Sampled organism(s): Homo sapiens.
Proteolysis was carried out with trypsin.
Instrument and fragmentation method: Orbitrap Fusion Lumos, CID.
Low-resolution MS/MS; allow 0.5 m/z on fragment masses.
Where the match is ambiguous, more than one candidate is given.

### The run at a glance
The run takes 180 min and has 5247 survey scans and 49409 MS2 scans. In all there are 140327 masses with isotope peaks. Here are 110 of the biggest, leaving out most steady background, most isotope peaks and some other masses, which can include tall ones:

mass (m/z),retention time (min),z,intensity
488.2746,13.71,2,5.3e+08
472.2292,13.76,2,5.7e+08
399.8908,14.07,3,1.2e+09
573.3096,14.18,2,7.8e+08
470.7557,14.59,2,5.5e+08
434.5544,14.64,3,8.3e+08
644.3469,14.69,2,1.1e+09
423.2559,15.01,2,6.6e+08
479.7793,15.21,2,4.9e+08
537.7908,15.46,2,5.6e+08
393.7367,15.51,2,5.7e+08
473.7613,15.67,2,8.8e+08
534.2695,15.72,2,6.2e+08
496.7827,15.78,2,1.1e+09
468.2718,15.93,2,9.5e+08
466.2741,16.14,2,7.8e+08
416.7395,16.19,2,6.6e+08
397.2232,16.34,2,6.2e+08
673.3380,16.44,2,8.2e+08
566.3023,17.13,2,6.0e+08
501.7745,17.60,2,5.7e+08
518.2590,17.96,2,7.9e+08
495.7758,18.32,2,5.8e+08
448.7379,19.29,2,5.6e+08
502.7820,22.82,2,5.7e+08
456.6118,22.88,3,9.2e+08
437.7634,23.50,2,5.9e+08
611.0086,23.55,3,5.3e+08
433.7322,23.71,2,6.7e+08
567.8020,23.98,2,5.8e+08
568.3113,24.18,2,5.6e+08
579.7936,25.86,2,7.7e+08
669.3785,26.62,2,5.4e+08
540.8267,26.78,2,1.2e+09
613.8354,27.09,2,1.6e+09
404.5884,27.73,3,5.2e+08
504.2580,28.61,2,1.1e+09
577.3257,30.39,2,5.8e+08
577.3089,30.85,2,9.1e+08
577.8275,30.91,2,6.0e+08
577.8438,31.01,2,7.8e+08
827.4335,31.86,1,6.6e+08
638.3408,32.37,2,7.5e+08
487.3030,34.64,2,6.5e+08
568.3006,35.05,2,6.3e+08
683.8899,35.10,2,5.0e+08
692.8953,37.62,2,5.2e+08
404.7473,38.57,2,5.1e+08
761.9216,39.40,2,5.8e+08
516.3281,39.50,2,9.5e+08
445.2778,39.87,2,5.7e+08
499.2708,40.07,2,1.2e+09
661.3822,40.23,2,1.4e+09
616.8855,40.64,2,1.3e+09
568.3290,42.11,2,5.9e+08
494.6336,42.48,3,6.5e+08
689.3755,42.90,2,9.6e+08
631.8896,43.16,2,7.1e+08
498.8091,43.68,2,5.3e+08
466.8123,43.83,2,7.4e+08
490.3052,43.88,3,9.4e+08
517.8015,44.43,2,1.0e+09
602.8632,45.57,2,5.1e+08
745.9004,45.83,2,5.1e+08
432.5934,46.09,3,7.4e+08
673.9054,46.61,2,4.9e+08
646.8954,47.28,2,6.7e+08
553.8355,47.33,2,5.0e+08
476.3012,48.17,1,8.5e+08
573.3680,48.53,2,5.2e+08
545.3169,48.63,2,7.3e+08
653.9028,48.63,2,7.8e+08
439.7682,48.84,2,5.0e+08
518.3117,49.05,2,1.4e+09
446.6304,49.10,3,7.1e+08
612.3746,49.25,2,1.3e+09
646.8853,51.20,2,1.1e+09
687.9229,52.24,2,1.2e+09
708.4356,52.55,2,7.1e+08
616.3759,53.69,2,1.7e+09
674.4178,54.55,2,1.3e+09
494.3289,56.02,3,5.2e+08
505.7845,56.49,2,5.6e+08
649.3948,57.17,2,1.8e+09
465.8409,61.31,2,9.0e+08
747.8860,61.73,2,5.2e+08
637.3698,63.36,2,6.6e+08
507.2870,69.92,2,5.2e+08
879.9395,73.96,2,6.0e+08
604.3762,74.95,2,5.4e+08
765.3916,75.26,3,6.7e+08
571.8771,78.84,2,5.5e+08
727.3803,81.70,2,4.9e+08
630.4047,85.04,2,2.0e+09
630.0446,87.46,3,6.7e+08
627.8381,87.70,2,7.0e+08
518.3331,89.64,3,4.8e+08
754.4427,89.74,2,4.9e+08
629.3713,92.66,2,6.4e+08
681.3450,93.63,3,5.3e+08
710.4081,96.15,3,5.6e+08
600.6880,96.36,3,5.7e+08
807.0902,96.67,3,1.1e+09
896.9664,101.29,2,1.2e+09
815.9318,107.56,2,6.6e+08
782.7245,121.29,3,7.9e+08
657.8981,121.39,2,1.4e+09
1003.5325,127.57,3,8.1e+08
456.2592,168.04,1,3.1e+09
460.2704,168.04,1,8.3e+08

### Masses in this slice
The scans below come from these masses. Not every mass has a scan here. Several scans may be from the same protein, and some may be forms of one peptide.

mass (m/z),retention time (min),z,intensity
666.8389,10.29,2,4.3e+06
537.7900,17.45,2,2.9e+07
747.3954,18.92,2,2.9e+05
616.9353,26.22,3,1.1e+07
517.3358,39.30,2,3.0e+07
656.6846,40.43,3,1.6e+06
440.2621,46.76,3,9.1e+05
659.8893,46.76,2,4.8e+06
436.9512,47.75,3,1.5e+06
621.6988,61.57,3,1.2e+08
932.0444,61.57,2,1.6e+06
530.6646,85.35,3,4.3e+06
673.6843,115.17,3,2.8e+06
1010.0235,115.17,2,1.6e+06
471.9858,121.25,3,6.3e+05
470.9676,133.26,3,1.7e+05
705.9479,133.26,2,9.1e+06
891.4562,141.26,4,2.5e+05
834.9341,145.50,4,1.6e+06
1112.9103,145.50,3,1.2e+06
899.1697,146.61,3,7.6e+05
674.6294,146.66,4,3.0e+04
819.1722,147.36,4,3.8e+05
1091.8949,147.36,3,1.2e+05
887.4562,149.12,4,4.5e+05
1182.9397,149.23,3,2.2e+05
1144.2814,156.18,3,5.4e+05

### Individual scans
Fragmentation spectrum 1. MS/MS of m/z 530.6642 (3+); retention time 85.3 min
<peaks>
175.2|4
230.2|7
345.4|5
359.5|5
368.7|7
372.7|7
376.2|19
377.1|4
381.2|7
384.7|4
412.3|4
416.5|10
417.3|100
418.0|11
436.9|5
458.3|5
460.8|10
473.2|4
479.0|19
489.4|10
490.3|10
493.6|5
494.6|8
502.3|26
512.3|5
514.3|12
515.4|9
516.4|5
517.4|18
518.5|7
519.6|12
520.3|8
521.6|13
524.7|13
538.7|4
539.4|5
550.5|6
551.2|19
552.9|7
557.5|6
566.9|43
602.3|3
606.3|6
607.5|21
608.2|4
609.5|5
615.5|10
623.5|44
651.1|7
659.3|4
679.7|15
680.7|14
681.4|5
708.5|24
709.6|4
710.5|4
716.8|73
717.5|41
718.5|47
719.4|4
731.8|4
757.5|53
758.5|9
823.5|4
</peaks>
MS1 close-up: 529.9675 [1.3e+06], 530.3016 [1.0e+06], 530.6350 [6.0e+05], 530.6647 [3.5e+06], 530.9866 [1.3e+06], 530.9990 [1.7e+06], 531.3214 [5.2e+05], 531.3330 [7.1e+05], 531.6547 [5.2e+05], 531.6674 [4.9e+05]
Rank 1: (+229.16)-MK(+229.16)DSLVLLGR [0.99]
Peak labels: {"175.2": "y1", "458.3": "y4", "557.5": "y5", "757.5": "y7", "436.9": "y8++", "615.5": "y9++", "718.5": "b2", "417.3": "b3++", "460.8": "b4++", "517.4": "b5++", "566.9": "b6++", "623.5": "b7++", "679.7": "b8++", "708.5": "b9++", "524.7": "parent-H2O+++", "719.4": "b2 iso1", "758.5": "y7 iso1"}

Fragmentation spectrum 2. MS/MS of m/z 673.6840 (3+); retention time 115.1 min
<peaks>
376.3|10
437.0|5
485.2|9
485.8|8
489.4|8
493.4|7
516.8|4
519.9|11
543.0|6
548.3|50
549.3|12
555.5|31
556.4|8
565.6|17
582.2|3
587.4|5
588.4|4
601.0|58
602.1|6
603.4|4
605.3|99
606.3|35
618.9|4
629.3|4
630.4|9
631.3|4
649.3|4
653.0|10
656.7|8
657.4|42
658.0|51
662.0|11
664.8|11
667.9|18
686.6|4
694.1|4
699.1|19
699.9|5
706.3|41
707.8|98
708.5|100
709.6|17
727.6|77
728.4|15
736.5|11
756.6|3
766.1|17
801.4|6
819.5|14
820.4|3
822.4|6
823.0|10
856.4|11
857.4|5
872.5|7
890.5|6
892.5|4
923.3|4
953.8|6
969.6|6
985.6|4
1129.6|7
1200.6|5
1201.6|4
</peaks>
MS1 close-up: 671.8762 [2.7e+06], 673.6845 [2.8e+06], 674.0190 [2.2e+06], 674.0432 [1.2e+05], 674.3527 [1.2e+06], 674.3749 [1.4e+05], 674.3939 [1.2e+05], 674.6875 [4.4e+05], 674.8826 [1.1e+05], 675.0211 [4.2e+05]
Rank 1: (+229.16)-IGETPELC(+57.02)ALTGPFER [0.99]
Peak labels: {"548.3": "y4", "605.3": "y5", "706.3": "y6", "819.5": "y7", "890.5": "y8", "582.2": "y10++", "630.4": "b4", "856.4": "b6", "969.6": "b7", "1129.6": "b8", "565.6": "b8++", "1200.6": "b9", "601.0": "b9++", "657.4": "b10++", "707.8": "b11++", "736.5": "b12++", "587.4": "y5-H2O", "872.5": "y8-H2O", "516.8": "y9-H2O++", "699.1": "b11-H2O++", "727.6": "b12-H2O++ or b5", "667.9": "parent-H2O+++", "549.3": "y4 iso1", "606.3": "y5 iso1", "631.3": "b4 iso1", "820.4": "y7 iso1", "857.4": "b6 iso1", "1201.6": "b9 iso1"}

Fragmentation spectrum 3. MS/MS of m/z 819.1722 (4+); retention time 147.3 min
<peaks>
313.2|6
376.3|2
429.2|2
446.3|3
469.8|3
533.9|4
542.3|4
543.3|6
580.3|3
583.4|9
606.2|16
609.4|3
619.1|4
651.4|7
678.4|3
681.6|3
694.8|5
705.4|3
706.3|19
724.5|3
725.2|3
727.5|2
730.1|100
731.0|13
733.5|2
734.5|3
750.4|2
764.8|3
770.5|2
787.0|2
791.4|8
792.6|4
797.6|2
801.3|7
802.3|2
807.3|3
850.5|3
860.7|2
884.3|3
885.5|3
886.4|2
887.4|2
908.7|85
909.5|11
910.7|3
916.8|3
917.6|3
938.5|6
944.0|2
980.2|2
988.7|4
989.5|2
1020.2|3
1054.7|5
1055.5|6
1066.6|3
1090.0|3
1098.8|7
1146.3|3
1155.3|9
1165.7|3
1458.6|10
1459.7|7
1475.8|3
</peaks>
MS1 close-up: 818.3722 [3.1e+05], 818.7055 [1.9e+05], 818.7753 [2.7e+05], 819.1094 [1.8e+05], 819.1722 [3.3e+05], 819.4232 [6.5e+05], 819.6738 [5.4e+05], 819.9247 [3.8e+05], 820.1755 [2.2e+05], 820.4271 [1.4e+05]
Rank 1: (+229.16)-AFTELFQVAC(+47.98)AK(+229.16)PPPLGLC(+57.02)DYPSSR [0.90]
Peak labels: {"446.3": "y4", "609.4": "y5", "724.5": "y6", "884.3": "y7", "681.6": "y12++", "730.1": "y13++", "606.2": "y14+++", "944.0": "y15++", "678.4": "b4", "791.4": "b5", "938.5": "b6", "1066.6": "b7", "1165.7": "b8", "583.4": "b8++", "429.2": "y4-NH3", "706.3": "y6-H2O", "908.7": "y14++ or b12++", "1458.6": "y13 or b11", "792.6": "b5 iso1"}

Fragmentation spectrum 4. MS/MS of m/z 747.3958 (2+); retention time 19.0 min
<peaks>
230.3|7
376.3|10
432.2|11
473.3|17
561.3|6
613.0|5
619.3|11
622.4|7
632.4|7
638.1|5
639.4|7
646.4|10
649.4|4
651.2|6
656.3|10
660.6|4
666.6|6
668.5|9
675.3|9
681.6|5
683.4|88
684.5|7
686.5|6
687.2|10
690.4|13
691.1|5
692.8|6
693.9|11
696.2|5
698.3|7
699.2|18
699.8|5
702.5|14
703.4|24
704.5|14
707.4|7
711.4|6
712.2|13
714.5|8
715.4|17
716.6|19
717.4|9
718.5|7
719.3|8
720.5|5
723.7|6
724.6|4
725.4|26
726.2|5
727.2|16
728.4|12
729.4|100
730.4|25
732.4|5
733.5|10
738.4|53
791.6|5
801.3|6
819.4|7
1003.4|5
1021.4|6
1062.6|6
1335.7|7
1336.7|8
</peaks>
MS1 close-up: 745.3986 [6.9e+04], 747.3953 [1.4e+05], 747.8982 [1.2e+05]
Rank 1: (+229.16)-SDENGSTTPK(+229.16) [0.99]
Peak labels: {"376.3": "y1", "473.3": "y2", "1062.6": "y8", "432.2": "b2", "561.3": "b3", "732.4": "b5", "1021.4": "b8", "714.5": "b5-H2O", "715.4": "b5-NH3", "801.3": "b6-H2O", "1003.4": "b8-H2O", "675.3": "b4 or y4", "738.4": "parent-H2O++"}

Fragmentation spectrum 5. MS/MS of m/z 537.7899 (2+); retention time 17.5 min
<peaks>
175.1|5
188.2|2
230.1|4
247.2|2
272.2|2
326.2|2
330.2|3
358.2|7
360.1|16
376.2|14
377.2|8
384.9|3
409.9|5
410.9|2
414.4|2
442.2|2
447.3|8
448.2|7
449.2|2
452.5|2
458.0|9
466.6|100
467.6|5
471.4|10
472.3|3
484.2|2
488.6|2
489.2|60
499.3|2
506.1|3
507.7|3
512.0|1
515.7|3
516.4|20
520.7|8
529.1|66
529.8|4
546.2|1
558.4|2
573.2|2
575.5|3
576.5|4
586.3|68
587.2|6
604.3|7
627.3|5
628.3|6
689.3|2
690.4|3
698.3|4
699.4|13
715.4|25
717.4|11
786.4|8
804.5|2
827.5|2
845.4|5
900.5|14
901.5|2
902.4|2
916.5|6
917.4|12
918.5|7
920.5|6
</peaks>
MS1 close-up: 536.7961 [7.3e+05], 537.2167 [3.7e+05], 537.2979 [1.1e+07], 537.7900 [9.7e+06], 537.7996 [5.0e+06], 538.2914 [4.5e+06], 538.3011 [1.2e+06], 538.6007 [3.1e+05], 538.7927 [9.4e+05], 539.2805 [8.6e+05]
Rank 1: (+229.16)-QLDEANR [0.99]
Peak labels: {"175.1": "y1", "360.1": "y3", "489.2": "y4", "604.3": "y5", "717.4": "y6", "358.2": "b1", "471.4": "b2", "586.3": "b3", "715.4": "b4", "786.4": "b5", "900.5": "b6", "272.2": "y2-NH3", "699.4": "y6-H2O", "698.3": "b4-NH3", "330.2": "a1", "529.1": "parent-H2O++", "901.5": "b6 iso1"}

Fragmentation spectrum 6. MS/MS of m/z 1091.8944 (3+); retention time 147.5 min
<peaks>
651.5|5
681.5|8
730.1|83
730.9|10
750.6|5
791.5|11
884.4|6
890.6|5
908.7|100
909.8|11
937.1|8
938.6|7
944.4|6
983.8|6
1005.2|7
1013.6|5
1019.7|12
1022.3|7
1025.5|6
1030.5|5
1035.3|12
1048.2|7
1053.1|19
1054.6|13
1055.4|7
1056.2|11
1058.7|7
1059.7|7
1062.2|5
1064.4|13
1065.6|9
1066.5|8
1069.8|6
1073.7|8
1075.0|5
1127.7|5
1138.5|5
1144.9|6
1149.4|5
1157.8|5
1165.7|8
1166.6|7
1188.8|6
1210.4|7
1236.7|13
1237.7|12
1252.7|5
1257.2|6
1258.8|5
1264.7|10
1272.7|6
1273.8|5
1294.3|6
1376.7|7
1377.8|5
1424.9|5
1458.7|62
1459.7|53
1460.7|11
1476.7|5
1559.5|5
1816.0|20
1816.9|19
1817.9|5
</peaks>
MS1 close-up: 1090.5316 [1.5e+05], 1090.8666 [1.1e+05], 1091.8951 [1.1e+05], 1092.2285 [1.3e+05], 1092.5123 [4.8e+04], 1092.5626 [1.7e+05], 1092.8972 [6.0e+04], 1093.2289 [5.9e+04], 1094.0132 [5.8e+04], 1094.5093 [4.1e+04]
Same neutral mass as scan 3, in a different charge state and at about the same time. Shared peaks include that scan's b5, b6, b8, y7, y12++ and y13++.
Rank 1: (+229.16)-AFTELFQVAC(+47.98)AK(+229.16)PPPLGLC(+57.02)DYPSSR [0.90]
Peak labels: {"884.4": "y7", "1264.7": "y11", "681.5": "y12++", "730.1": "y13++", "1019.7": "y16++", "791.5": "b5", "938.6": "b6", "1165.7": "b8", "1236.7": "b9", "908.7": "y14++ or b12++", "1458.7": "y13 or b11", "1816.0": "y14 or b12", "1166.6": "b8 iso1", "1237.7": "b9 iso1"}

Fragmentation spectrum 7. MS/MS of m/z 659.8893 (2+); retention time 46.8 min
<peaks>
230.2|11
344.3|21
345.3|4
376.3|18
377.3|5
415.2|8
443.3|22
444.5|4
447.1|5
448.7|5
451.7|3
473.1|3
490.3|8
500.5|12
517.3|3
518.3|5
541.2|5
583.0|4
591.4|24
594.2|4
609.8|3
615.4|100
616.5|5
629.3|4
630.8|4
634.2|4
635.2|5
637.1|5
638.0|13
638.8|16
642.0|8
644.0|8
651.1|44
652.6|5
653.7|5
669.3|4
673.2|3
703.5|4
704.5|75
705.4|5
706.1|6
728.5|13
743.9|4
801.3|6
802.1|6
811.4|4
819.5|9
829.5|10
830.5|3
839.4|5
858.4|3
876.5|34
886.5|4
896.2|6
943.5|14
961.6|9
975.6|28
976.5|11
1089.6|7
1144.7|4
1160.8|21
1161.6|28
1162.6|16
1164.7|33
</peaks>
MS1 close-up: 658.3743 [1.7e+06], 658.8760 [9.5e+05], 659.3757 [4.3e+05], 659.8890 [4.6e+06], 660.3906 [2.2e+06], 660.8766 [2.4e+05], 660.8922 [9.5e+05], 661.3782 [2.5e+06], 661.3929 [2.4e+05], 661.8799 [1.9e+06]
Rank 1: (+229.16)-NVGDITNK(+229.16) [0.99]
Peak labels: {"376.3": "y1", "490.3": "y2", "591.4": "y3", "704.5": "y4", "819.5": "y5", "876.5": "y6", "975.6": "y7", "344.3": "b1", "443.3": "b2", "500.5": "b3", "615.4": "b4", "728.5": "b5", "829.5": "b6", "943.5": "b7", "858.4": "y6-H2O", "811.4": "b6-H2O", "415.2": "a2", "651.1": "parent-H2O++", "377.3": "y1 iso1", "616.5": "b4 iso1", "705.4": "y4 iso1", "830.5": "b6 iso1", "976.5": "y7 iso1"}

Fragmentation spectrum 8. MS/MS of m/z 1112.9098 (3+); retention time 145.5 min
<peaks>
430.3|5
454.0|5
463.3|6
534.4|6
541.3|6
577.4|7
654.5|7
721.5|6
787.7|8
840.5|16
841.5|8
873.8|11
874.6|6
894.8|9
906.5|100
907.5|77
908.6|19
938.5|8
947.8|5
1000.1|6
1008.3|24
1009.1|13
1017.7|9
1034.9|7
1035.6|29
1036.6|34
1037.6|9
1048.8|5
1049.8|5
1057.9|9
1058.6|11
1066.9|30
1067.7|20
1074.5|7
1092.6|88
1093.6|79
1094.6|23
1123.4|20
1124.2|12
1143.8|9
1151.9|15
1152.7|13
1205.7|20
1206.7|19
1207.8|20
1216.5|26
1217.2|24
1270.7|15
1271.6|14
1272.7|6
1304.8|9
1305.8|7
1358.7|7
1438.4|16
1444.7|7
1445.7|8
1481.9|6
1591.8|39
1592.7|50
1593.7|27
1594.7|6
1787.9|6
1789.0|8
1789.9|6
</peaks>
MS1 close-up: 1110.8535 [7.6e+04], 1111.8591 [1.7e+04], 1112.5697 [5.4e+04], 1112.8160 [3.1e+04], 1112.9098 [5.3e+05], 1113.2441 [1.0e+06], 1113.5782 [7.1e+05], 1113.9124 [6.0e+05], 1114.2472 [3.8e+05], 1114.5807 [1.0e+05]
Rank 1: (+229.16)-SIFGSSNNSFSSFPVSSAVLGEPFQASK(+229.16) [0.99]
Peak labels: {"463.3": "y2", "534.4": "y3", "906.5": "y6", "454.0": "y6++", "1035.6": "y7", "1092.6": "y8", "1205.7": "y9", "1304.8": "y10", "873.8": "y15++", "430.3": "b2", "577.4": "b3", "721.5": "b5", "1036.6": "b8", "1270.7": "b10", "1444.7": "b12", "1591.8": "b13", "1787.9": "b15", "894.8": "b15++", "1066.9": "b19++", "1151.9": "b21++", "1216.5": "b22++", "1074.5": "y8-H2O", "1358.7": "y11-NH3", "1008.3": "b18-H2O++", "1123.4": "b20++ or b9", "1037.6": "b8 iso1", "1206.7": "y9 iso1", "1271.6": "b10 iso1", "1305.8": "y10 iso1", "1789.0": "b15 iso1"}

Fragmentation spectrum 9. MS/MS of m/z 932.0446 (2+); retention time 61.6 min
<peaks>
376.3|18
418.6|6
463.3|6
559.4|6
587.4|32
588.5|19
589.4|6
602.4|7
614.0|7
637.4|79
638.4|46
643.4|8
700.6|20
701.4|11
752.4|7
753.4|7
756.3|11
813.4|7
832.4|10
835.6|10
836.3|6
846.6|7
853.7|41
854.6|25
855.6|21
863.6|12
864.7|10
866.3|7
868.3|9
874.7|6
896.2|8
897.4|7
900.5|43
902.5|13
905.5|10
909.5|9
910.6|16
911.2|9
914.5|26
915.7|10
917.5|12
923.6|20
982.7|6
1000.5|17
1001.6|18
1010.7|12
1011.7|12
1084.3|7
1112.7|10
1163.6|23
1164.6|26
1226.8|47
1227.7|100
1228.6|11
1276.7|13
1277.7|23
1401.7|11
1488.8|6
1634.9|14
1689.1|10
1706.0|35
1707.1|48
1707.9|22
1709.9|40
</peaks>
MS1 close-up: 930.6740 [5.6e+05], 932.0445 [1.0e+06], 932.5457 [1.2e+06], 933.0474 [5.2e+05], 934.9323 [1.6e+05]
Rank 1: (+229.16)-K(+229.16)IYFTDSSSK(+229.16) [0.99]
Peak labels: {"376.3": "y1", "463.3": "y2", "637.4": "y4", "752.4": "y5", "853.7": "y6", "1000.5": "y7", "1163.6": "y8", "1276.7": "y9", "587.4": "b1", "700.6": "b2", "863.6": "b3", "1010.7": "b4", "1226.8": "b6", "614.0": "b6++", "836.3": "y6-NH3", "846.6": "b3-NH3", "559.4": "a1", "835.6": "a3", "982.7": "a4", "701.4": "b2 iso1", "854.6": "y6 iso1"}

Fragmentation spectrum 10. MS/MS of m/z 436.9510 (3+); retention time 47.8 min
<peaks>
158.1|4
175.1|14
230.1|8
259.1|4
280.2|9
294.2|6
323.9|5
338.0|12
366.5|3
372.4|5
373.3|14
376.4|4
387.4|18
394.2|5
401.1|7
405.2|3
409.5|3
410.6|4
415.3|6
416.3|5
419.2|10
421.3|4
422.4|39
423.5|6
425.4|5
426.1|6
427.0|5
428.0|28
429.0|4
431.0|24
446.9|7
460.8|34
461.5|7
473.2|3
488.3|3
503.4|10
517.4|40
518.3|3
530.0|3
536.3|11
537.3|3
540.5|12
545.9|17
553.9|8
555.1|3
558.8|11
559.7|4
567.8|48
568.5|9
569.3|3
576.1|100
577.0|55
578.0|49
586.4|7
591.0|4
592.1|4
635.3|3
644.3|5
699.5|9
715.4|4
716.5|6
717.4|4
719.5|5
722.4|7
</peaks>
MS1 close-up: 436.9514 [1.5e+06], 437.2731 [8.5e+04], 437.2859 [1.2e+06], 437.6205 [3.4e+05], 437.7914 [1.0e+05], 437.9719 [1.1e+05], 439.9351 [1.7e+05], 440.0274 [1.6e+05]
Rank 1: (+229.16)-K(+229.16)SVFITR [0.95]
Peak labels: {"175.1": "y1", "536.3": "y4", "635.3": "y5", "722.4": "y6", "338.0": "b2++", "387.4": "b3++", "460.8": "b4++", "517.4": "b5++", "567.8": "b6++", "558.8": "b6-H2O++", "431.0": "parent-H2O+++", "537.3": "y4 iso1"}

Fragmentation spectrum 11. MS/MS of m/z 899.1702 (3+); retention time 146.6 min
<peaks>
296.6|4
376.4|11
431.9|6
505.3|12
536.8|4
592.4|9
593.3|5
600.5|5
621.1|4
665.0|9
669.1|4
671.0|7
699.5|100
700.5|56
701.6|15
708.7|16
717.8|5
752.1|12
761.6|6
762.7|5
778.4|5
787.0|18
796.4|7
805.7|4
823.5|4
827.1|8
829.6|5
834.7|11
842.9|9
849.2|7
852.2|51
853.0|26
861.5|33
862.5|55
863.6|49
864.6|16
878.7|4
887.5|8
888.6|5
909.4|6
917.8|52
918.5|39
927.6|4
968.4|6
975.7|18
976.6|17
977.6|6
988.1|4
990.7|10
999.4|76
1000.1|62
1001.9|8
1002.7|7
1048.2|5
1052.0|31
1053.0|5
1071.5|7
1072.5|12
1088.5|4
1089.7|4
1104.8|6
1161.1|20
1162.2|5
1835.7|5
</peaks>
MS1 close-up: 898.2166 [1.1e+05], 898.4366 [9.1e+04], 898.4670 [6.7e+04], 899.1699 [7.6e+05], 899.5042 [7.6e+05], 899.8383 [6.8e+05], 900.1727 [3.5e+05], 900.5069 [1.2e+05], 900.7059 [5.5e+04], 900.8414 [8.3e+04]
Rank 1: (+229.16)-QFSGPDPLSSTSSSLLYPLIK(+229.16) [0.90]
Peak labels: {"376.4": "y1", "699.5": "y4", "862.5": "y5", "431.9": "y5++", "975.7": "y6", "918.5": "y15++", "505.3": "b2", "592.4": "b3", "861.5": "b6", "1071.5": "b8", "999.4": "b17++", "665.0": "b11-H2O++", "708.7": "b12-H2O++", "752.1": "b13-H2O++", "852.2": "b15-H2O++", "700.5": "y4 iso1"}

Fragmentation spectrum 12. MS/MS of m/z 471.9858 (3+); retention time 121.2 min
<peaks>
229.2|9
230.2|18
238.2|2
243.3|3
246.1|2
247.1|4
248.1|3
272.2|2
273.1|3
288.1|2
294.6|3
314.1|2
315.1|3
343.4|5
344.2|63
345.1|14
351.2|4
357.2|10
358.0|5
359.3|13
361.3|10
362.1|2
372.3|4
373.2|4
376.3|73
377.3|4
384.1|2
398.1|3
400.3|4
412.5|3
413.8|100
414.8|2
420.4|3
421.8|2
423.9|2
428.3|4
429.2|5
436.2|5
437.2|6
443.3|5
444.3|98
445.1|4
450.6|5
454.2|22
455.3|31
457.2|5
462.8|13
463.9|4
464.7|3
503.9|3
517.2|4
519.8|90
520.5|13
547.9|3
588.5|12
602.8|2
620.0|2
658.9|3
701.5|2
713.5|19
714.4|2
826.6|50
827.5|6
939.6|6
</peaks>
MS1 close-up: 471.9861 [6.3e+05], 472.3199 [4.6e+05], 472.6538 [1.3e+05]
Rank 1: (+229.16)-AEGILLLVK(+229.16) [0.95]
Peak labels: {"376.3": "y1", "588.5": "y3", "701.5": "y4", "713.5": "b5", "357.2": "b5++", "826.6": "b6", "413.8": "b6++", "939.6": "b7", "519.8": "b8++", "359.3": "y1-NH3", "273.1": "a1", "377.3": "y1 iso1", "714.4": "b5 iso1", "827.5": "b6 iso1"}

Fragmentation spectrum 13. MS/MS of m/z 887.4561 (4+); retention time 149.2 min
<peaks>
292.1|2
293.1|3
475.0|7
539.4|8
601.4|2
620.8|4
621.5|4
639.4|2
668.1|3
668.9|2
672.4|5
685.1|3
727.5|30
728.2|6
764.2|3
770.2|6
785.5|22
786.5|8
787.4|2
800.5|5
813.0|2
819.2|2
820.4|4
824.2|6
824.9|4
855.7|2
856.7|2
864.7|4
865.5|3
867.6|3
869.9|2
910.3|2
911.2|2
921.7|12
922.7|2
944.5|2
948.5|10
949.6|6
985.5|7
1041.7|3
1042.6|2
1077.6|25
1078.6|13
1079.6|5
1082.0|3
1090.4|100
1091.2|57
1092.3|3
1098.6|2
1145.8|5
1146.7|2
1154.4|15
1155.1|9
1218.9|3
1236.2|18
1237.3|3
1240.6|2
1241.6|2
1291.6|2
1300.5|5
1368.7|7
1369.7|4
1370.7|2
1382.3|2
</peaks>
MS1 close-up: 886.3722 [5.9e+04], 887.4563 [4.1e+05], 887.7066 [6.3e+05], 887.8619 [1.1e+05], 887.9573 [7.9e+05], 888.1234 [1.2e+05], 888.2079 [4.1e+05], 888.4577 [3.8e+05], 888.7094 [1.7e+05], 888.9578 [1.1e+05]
Rank 1: (+229.16)-LEEALYEYQPLQIETYGPHVPELEMLGR [0.90]
Peak labels: {"944.5": "y8", "1041.7": "y18++", "1090.4": "y19++", "727.5": "y19+++", "1154.4": "y20++", "601.4": "b3", "672.4": "b4", "785.5": "b5", "948.5": "b6", "1077.6": "b7", "1368.7": "b9", "786.5": "b5 iso1", "949.6": "b6 iso1", "1078.6": "b7 iso1", "1369.7": "b9 iso1"}

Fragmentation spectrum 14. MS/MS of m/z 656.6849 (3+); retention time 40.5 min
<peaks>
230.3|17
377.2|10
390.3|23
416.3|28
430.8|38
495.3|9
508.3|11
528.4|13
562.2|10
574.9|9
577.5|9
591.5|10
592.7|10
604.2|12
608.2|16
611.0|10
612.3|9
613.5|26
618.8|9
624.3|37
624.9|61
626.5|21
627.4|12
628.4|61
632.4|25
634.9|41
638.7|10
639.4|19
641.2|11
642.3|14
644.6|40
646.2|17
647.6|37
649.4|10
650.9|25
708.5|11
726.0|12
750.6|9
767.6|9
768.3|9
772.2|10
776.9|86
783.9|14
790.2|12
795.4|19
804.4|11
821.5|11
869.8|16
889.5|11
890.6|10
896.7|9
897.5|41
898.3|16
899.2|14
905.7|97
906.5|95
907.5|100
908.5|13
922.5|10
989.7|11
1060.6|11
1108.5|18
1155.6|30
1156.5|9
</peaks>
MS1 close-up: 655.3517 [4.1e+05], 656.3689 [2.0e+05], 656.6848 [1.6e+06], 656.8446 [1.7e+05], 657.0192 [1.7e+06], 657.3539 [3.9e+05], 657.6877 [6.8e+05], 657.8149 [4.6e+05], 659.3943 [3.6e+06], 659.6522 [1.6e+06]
Rank 1: (+229.16)-C(+57.02)QNYLAESK(+229.16)PSGR [0.99]
Peak labels: {"416.3": "y4", "430.8": "y6++", "989.7": "y7", "495.3": "y7++", "1060.6": "y8", "726.0": "y11++", "790.2": "y12++", "390.3": "b1", "632.4": "b3", "795.4": "b4", "1108.5": "b7", "776.9": "b9++", "897.5": "b12++", "650.9": "parent-H2O+++"}

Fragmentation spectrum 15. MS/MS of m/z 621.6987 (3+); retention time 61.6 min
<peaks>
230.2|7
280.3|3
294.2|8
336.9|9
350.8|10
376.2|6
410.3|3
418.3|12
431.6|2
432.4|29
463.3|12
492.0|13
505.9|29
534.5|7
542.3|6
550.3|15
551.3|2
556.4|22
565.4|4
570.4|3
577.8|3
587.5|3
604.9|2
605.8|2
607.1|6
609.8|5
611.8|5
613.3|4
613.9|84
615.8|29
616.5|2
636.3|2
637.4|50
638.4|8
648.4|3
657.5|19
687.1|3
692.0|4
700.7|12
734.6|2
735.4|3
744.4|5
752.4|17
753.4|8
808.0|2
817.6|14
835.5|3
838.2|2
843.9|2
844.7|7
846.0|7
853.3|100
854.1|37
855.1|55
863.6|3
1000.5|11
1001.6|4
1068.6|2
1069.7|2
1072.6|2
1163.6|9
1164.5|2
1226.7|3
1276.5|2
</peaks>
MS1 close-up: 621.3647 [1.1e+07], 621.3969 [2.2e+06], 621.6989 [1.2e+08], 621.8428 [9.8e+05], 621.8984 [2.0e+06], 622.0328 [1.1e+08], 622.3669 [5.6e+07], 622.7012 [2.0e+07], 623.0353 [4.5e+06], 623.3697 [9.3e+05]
The same neutral mass as scan 9, in a different charge state and at about the same time. The peaks in common include scan 9's b6++, y2, y4, y5, y6, y7, y8 and y9.
Rank 1: (+229.16)-K(+229.16)IYFTDSSSK(+229.16) [0.99]
Peak labels: {"463.3": "y2", "550.3": "y3", "637.4": "y4", "752.4": "y5", "853.3": "y6", "1000.5": "y7", "1163.6": "y8", "1276.5": "y9", "587.5": "b1", "294.2": "b1++", "350.8": "b2++", "863.6": "b3", "432.4": "b3++", "505.9": "b4++", "556.4": "b5++", "1226.7": "b6", "613.9": "b6++", "657.5": "b7++", "700.7": "b8++", "744.4": "b9++", "418.3": "y6-H2O++", "492.0": "y7-H2O++", "604.9": "b6-H2O++", "648.4": "b7-H2O++", "692.0": "b8-H2O++", "615.8": "parent-H2O+++", "551.3": "y3 iso1", "638.4": "y4 iso1", "753.4": "y5 iso1", "854.1": "y6 iso1", "1001.6": "y7 iso1", "1164.5": "y8 iso1"}

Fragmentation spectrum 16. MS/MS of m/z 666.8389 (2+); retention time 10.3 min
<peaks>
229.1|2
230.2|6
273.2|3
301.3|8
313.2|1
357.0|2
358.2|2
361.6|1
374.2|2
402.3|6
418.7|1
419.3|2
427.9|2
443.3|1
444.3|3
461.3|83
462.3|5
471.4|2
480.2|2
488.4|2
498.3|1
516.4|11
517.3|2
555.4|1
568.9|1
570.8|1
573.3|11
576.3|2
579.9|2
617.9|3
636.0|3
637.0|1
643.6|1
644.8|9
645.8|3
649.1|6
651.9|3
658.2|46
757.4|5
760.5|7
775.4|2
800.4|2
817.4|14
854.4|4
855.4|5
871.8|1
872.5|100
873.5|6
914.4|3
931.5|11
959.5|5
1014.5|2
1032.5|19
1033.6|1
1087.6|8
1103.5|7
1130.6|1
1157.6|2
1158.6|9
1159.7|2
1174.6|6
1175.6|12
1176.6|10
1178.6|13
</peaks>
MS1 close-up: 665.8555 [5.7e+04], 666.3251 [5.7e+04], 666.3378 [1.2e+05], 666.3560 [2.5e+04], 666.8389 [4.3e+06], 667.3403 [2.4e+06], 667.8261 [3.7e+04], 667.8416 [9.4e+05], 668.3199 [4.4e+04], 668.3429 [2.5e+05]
Rank 1: (+229.16)-ATNGPSDSQAR [0.99]
Peak labels: {"374.2": "y3", "461.3": "y4", "760.5": "y7", "817.4": "y8", "931.5": "y9", "1032.5": "y10", "301.3": "b1", "402.3": "b2", "516.4": "b3", "573.3": "b4", "757.4": "b6", "872.5": "b7", "959.5": "b8", "1087.6": "b9", "1158.6": "b10", "444.3": "y4-NH3", "800.4": "y8-NH3", "914.4": "y9-NH3", "854.4": "b7-H2O", "855.4": "b7-NH3", "273.2": "a1", "658.2": "parent-H2O++", "462.3": "y4 iso1", "517.3": "b3 iso1", "873.5": "b7 iso1", "1033.6": "y10 iso1", "1159.7": "b10 iso1"}

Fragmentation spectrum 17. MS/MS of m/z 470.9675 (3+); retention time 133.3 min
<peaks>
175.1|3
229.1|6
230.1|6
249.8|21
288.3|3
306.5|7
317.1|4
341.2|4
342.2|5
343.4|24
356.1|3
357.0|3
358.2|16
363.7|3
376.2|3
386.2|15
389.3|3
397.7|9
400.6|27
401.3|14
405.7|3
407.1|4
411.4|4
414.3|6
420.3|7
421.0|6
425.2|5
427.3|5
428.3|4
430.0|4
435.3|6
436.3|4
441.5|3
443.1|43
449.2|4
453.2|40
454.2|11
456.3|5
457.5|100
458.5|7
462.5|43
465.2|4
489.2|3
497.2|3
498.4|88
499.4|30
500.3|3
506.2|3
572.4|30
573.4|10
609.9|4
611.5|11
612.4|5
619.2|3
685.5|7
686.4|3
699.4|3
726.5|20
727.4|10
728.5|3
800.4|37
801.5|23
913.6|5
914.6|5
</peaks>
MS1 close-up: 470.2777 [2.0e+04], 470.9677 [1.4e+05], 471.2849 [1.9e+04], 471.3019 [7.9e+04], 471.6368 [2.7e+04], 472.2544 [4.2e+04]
Rank 1: (+229.16)-LASALDLPLLR [0.99]
Peak labels: {"175.1": "y1", "288.3": "y2", "401.3": "y3", "498.4": "y4", "249.8": "y4++", "611.5": "y5", "726.5": "y6", "414.3": "b2", "572.4": "b4", "685.5": "b5", "800.4": "b6", "400.6": "b6++", "913.6": "b7", "457.5": "b7++", "386.2": "a2", "343.4": "b5++ or b1", "573.4": "b4 iso1", "612.4": "y5 iso1", "686.4": "b5 iso1", "727.4": "y6 iso1", "801.5": "b6 iso1"}

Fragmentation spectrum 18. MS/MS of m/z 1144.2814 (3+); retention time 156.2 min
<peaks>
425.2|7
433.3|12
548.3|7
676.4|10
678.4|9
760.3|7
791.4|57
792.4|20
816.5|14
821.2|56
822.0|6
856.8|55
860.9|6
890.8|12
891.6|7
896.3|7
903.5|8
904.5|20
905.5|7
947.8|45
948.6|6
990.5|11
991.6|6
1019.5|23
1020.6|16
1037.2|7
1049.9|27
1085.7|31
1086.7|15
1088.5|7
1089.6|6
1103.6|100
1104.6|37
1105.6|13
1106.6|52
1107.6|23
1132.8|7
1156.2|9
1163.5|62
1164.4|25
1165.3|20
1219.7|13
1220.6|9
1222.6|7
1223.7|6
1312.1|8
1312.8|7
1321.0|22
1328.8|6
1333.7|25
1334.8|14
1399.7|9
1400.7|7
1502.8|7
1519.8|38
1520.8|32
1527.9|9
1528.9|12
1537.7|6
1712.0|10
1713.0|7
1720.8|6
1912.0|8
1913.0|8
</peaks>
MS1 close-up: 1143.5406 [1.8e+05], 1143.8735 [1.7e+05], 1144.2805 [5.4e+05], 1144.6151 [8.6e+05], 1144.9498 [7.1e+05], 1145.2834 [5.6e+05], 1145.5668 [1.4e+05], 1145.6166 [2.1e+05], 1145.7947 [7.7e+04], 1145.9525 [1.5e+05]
Rank 1: (+229.16)-TILMQSSLPQAQLASIWNLSDIDQDGK(+229.16) [0.99]
Peak labels: {"433.3": "y2", "548.3": "y3", "676.4": "y4", "791.4": "y5", "904.5": "y6", "1019.5": "y7", "1106.6": "y8", "1219.7": "y9", "1333.7": "y10", "1519.8": "y11", "760.3": "y11++", "896.3": "y14++", "816.5": "b5", "903.5": "b6", "990.5": "b7", "1103.6": "b8", "1328.8": "b10", "1399.7": "b11", "1527.9": "b12", "821.2": "b13++", "1712.0": "b14", "856.8": "b14++", "1912.0": "b16", "1049.9": "b17++", "1163.5": "b19++", "1321.0": "b22++", "1088.5": "y8-H2O", "1502.8": "y11-NH3", "1085.7": "b8-H2O", "947.8": "b16-H2O++", "792.4": "y5 iso1", "905.5": "y6 iso1", "991.6": "b7 iso1", "1020.6": "y7 iso1", "1104.6": "b8 iso1", "1107.6": "y8 iso1", "1220.6": "y9 iso1", "1334.8": "y10 iso1", "1400.7": "b11 iso1", "1520.8": "y11 iso1", "1713.0": "b14 iso1", "1913.0": "b16 iso1"}

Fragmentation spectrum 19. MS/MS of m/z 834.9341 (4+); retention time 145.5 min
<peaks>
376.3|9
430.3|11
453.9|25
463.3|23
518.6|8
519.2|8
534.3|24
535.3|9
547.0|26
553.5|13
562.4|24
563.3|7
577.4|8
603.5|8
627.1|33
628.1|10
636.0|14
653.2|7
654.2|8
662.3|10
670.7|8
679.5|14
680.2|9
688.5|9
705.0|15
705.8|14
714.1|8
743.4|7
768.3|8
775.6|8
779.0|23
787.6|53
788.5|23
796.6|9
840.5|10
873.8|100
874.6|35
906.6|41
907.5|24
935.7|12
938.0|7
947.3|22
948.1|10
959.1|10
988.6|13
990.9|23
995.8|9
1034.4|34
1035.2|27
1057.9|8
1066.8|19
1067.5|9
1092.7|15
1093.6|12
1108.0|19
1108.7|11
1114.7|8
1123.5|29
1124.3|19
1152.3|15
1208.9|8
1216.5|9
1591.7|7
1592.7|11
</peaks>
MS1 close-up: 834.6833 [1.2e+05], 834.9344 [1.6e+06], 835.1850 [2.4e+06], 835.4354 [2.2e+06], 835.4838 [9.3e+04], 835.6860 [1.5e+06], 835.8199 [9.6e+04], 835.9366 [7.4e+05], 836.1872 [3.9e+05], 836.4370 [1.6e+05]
The same neutral mass as scan 8, at another charge and at about the same time. Recurring here: that scan's b19++, b22++, y2, y3, y6, y6++, y8 and y15++.
Rank 1: (+229.16)-SIFGSSNNSFSSFPVSSAVLGEPFQASK(+229.16) [0.99]
Peak labels: {"376.3": "y1", "463.3": "y2", "534.3": "y3", "662.3": "y4", "906.6": "y6", "453.9": "y6++", "1092.7": "y8", "547.0": "y8++", "603.5": "y9++", "653.2": "y10++", "688.5": "y11++", "775.6": "y13++", "873.8": "y15++", "947.3": "y16++", "990.9": "y17++", "1034.4": "y18++", "1108.0": "y19++", "430.3": "b2", "577.4": "b3", "1123.5": "b9", "562.4": "b9++", "636.0": "b10++", "1591.7": "b13", "1066.8": "b19++", "1216.5": "b22++", "535.3": "y3 iso1", "907.5": "y6 iso1", "1093.6": "y8 iso1", "1124.3": "b9 iso1"}

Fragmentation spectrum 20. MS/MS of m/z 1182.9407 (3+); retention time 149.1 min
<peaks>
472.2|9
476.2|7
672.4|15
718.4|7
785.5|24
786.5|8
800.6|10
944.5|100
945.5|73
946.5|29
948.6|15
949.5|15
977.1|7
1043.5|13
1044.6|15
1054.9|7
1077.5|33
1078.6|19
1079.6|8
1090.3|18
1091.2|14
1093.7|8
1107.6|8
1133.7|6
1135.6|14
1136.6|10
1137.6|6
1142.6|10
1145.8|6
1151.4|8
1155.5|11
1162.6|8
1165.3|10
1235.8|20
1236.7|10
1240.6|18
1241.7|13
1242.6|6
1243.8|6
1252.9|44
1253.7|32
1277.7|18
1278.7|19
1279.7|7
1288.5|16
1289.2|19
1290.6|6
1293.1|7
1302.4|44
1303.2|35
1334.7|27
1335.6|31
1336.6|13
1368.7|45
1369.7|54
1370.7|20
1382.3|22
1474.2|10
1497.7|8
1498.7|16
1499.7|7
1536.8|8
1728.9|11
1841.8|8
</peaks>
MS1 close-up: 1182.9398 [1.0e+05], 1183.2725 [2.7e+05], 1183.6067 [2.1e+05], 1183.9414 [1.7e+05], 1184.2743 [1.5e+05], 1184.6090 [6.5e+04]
Same neutral mass as scan 13, in a different charge state and at about the same time. The peaks in common include that scan's b4, b5, b6, b7, b9, y8 and y19++.
Rank 1: (+229.16)-LEEALYEYQPLQIETYGPHVPELEMLGR [0.99]
Peak labels: {"476.2": "y4", "718.4": "y6", "944.5": "y8", "1043.5": "y9", "1277.7": "y11", "1334.7": "y12", "1497.7": "y13", "1090.3": "y19++", "1235.8": "y21++", "1474.2": "y25++", "472.2": "b2", "672.4": "b4", "785.5": "b5", "948.6": "b6", "1077.5": "b7", "1240.6": "b8", "1368.7": "b9", "1135.6": "b17++", "1252.9": "b19++", "1302.4": "b20++", "1162.6": "y10-H2O", "1293.1": "b20-H2O++", "786.5": "b5 iso1", "945.5": "y8 iso1", "1078.6": "b7 iso1", "1241.7": "b8 iso1"}

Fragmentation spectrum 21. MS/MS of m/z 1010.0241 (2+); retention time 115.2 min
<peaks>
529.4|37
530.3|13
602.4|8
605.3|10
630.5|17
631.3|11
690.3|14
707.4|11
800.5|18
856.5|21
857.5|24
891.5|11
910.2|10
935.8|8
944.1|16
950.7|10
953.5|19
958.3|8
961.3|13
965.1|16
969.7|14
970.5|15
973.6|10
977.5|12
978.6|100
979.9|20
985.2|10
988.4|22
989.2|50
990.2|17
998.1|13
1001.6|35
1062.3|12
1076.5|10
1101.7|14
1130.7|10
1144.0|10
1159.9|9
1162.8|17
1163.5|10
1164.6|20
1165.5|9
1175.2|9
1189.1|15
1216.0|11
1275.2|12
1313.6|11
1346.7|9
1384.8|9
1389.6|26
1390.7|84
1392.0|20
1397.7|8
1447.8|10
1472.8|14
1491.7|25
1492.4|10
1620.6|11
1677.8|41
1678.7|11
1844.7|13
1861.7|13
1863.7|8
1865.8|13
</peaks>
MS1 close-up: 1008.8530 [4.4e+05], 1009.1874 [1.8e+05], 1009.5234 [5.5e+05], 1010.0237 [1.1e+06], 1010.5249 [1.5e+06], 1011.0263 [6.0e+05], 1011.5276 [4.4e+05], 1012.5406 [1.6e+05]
The same neutral mass as scan 2, at another charge and at about the same time. Recurring here: scan 2's b4, b6, b7 and y5.
Rank 1: (+229.16)-IGETPELC(+57.02)ALTGPFER [0.90]
Peak labels: {"605.3": "y5", "1389.6": "y12", "529.4": "b3", "630.5": "b4", "856.5": "b6", "969.7": "b7", "1472.8": "y13-H2O", "602.4": "a4"}

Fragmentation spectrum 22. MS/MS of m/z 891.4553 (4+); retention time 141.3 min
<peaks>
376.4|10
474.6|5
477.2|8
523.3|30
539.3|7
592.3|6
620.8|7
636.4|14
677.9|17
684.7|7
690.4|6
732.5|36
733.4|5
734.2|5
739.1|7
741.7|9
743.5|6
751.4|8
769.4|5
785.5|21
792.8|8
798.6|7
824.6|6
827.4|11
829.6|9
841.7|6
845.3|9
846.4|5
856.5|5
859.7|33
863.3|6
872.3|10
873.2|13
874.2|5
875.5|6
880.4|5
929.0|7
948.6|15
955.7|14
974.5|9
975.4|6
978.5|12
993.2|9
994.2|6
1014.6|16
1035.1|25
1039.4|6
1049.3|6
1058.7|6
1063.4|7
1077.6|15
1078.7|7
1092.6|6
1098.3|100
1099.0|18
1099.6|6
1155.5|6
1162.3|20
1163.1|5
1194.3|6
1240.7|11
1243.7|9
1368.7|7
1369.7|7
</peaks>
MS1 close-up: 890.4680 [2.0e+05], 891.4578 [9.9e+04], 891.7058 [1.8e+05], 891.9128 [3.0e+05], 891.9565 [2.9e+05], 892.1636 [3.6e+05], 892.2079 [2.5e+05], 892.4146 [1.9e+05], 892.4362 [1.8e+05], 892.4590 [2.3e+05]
Relative to scan 20, the neutral mass is about 15.99 Da heavier. Recurring here: scan 20's b5, b6, b7, b8 and b9. Shifted by that mass, divided by the ion's charge: that scan's y19++ to 1098.3.
Rank 1: (+229.16)-LEEALYEYQPLQIETYGPHVPELEM(+15.99)LGR [0.90]
Peak labels: {"929.0": "y16++", "993.2": "y17++", "1098.3": "y19++", "732.5": "y19+++", "1162.3": "y20++", "829.6": "y21+++", "785.5": "b5", "948.6": "b6", "1077.6": "b7", "1240.7": "b8", "1368.7": "b9", "1243.7": "y21++ or b19-H2O++", "1078.7": "b7 iso1", "1369.7": "b9 iso1"}

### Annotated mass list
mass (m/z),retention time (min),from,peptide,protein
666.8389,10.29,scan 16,(+229.16)-ATNGPSDSQAR,KIAA1671
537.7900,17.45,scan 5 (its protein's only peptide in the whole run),(+229.16)-QLDEANR,GABPB1 (rests on one peptide)
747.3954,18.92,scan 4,(+229.16)-SDENGSTTPK(+229.16),CEBPZ
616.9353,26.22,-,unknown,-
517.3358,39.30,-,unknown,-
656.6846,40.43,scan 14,(+229.16)-C(+57.02)QNYLAESK(+229.16)PSGR,KIAA1671
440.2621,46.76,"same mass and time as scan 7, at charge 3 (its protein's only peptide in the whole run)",(+229.16)-NVGDITNK(+229.16),R3HCC1L (rests on one peptide)
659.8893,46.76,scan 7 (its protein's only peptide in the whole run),(+229.16)-NVGDITNK(+229.16),R3HCC1L (rests on one peptide)
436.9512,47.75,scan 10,(+229.16)-K(+229.16)SVFITR,MCM3AP
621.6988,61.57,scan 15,(+229.16)-K(+229.16)IYFTDSSSK(+229.16),APMAP
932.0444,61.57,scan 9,(+229.16)-K(+229.16)IYFTDSSSK(+229.16),APMAP
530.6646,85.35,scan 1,(+229.16)-MK(+229.16)DSLVLLGR,CIAO1
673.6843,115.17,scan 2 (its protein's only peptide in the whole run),(+229.16)-IGETPELC(+57.02)ALTGPFER,LCMT2 (rests on one peptide)
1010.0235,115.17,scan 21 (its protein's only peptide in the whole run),(+229.16)-IGETPELC(+57.02)ALTGPFER,LCMT2 (rests on one peptide)
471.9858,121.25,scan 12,(+229.16)-AEGILLLVK(+229.16),PARP4
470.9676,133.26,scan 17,(+229.16)-LASALDLPLLR,WASHC5
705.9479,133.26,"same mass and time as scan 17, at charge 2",(+229.16)-LASALDLPLLR,WASHC5
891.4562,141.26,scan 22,(+229.16)-LEEALYEYQPLQIETYGPHVPELEM(+15.99)LGR,MNAT1
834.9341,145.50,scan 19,(+229.16)-SIFGSSNNSFSSFPVSSAVLGEPFQASK(+229.16),MCM3AP
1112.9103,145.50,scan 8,(+229.16)-SIFGSSNNSFSSFPVSSAVLGEPFQASK(+229.16),MCM3AP
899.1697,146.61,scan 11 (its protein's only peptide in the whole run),(+229.16)-QFSGPDPLSSTSSSLLYPLIK(+229.16),BMPR2 (rests on one peptide)
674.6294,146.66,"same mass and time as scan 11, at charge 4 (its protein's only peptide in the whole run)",(+229.16)-QFSGPDPLSSTSSSLLYPLIK(+229.16),BMPR2 (rests on one peptide)
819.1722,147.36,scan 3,(+229.16)-AFTELFQVAC(+47.98)AK(+229.16)PPPLGLC(+57.02)DYPSSR,TTLL12
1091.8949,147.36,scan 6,(+229.16)-AFTELFQVAC(+47.98)AK(+229.16)PPPLGLC(+57.02)DYPSSR,TTLL12
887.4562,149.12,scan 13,(+229.16)-LEEALYEYQPLQIETYGPHVPELEMLGR,MNAT1
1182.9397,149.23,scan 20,(+229.16)-LEEALYEYQPLQIETYGPHVPELEMLGR,MNAT1
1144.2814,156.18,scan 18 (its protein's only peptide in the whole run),(+229.16)-TILMQSSLPQAQLASIWNLSDIDQDGK(+229.16),ITSN1 (rests on one peptide)

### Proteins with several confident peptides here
- Scans 8, 10 and 19: 2 peptides of Germinal-center associated nuclear protein (MCM3AP, O60318). These scans cover residues 240-267 and 950-956 of its 1980 residues.
- Scans 14 and 16: 2 peptides of Uncharacterized protein KIAA1671 (KIAA1671, Q9BY89). These scans cover residues 890-900 and 1341-1353 of its 1806 residues.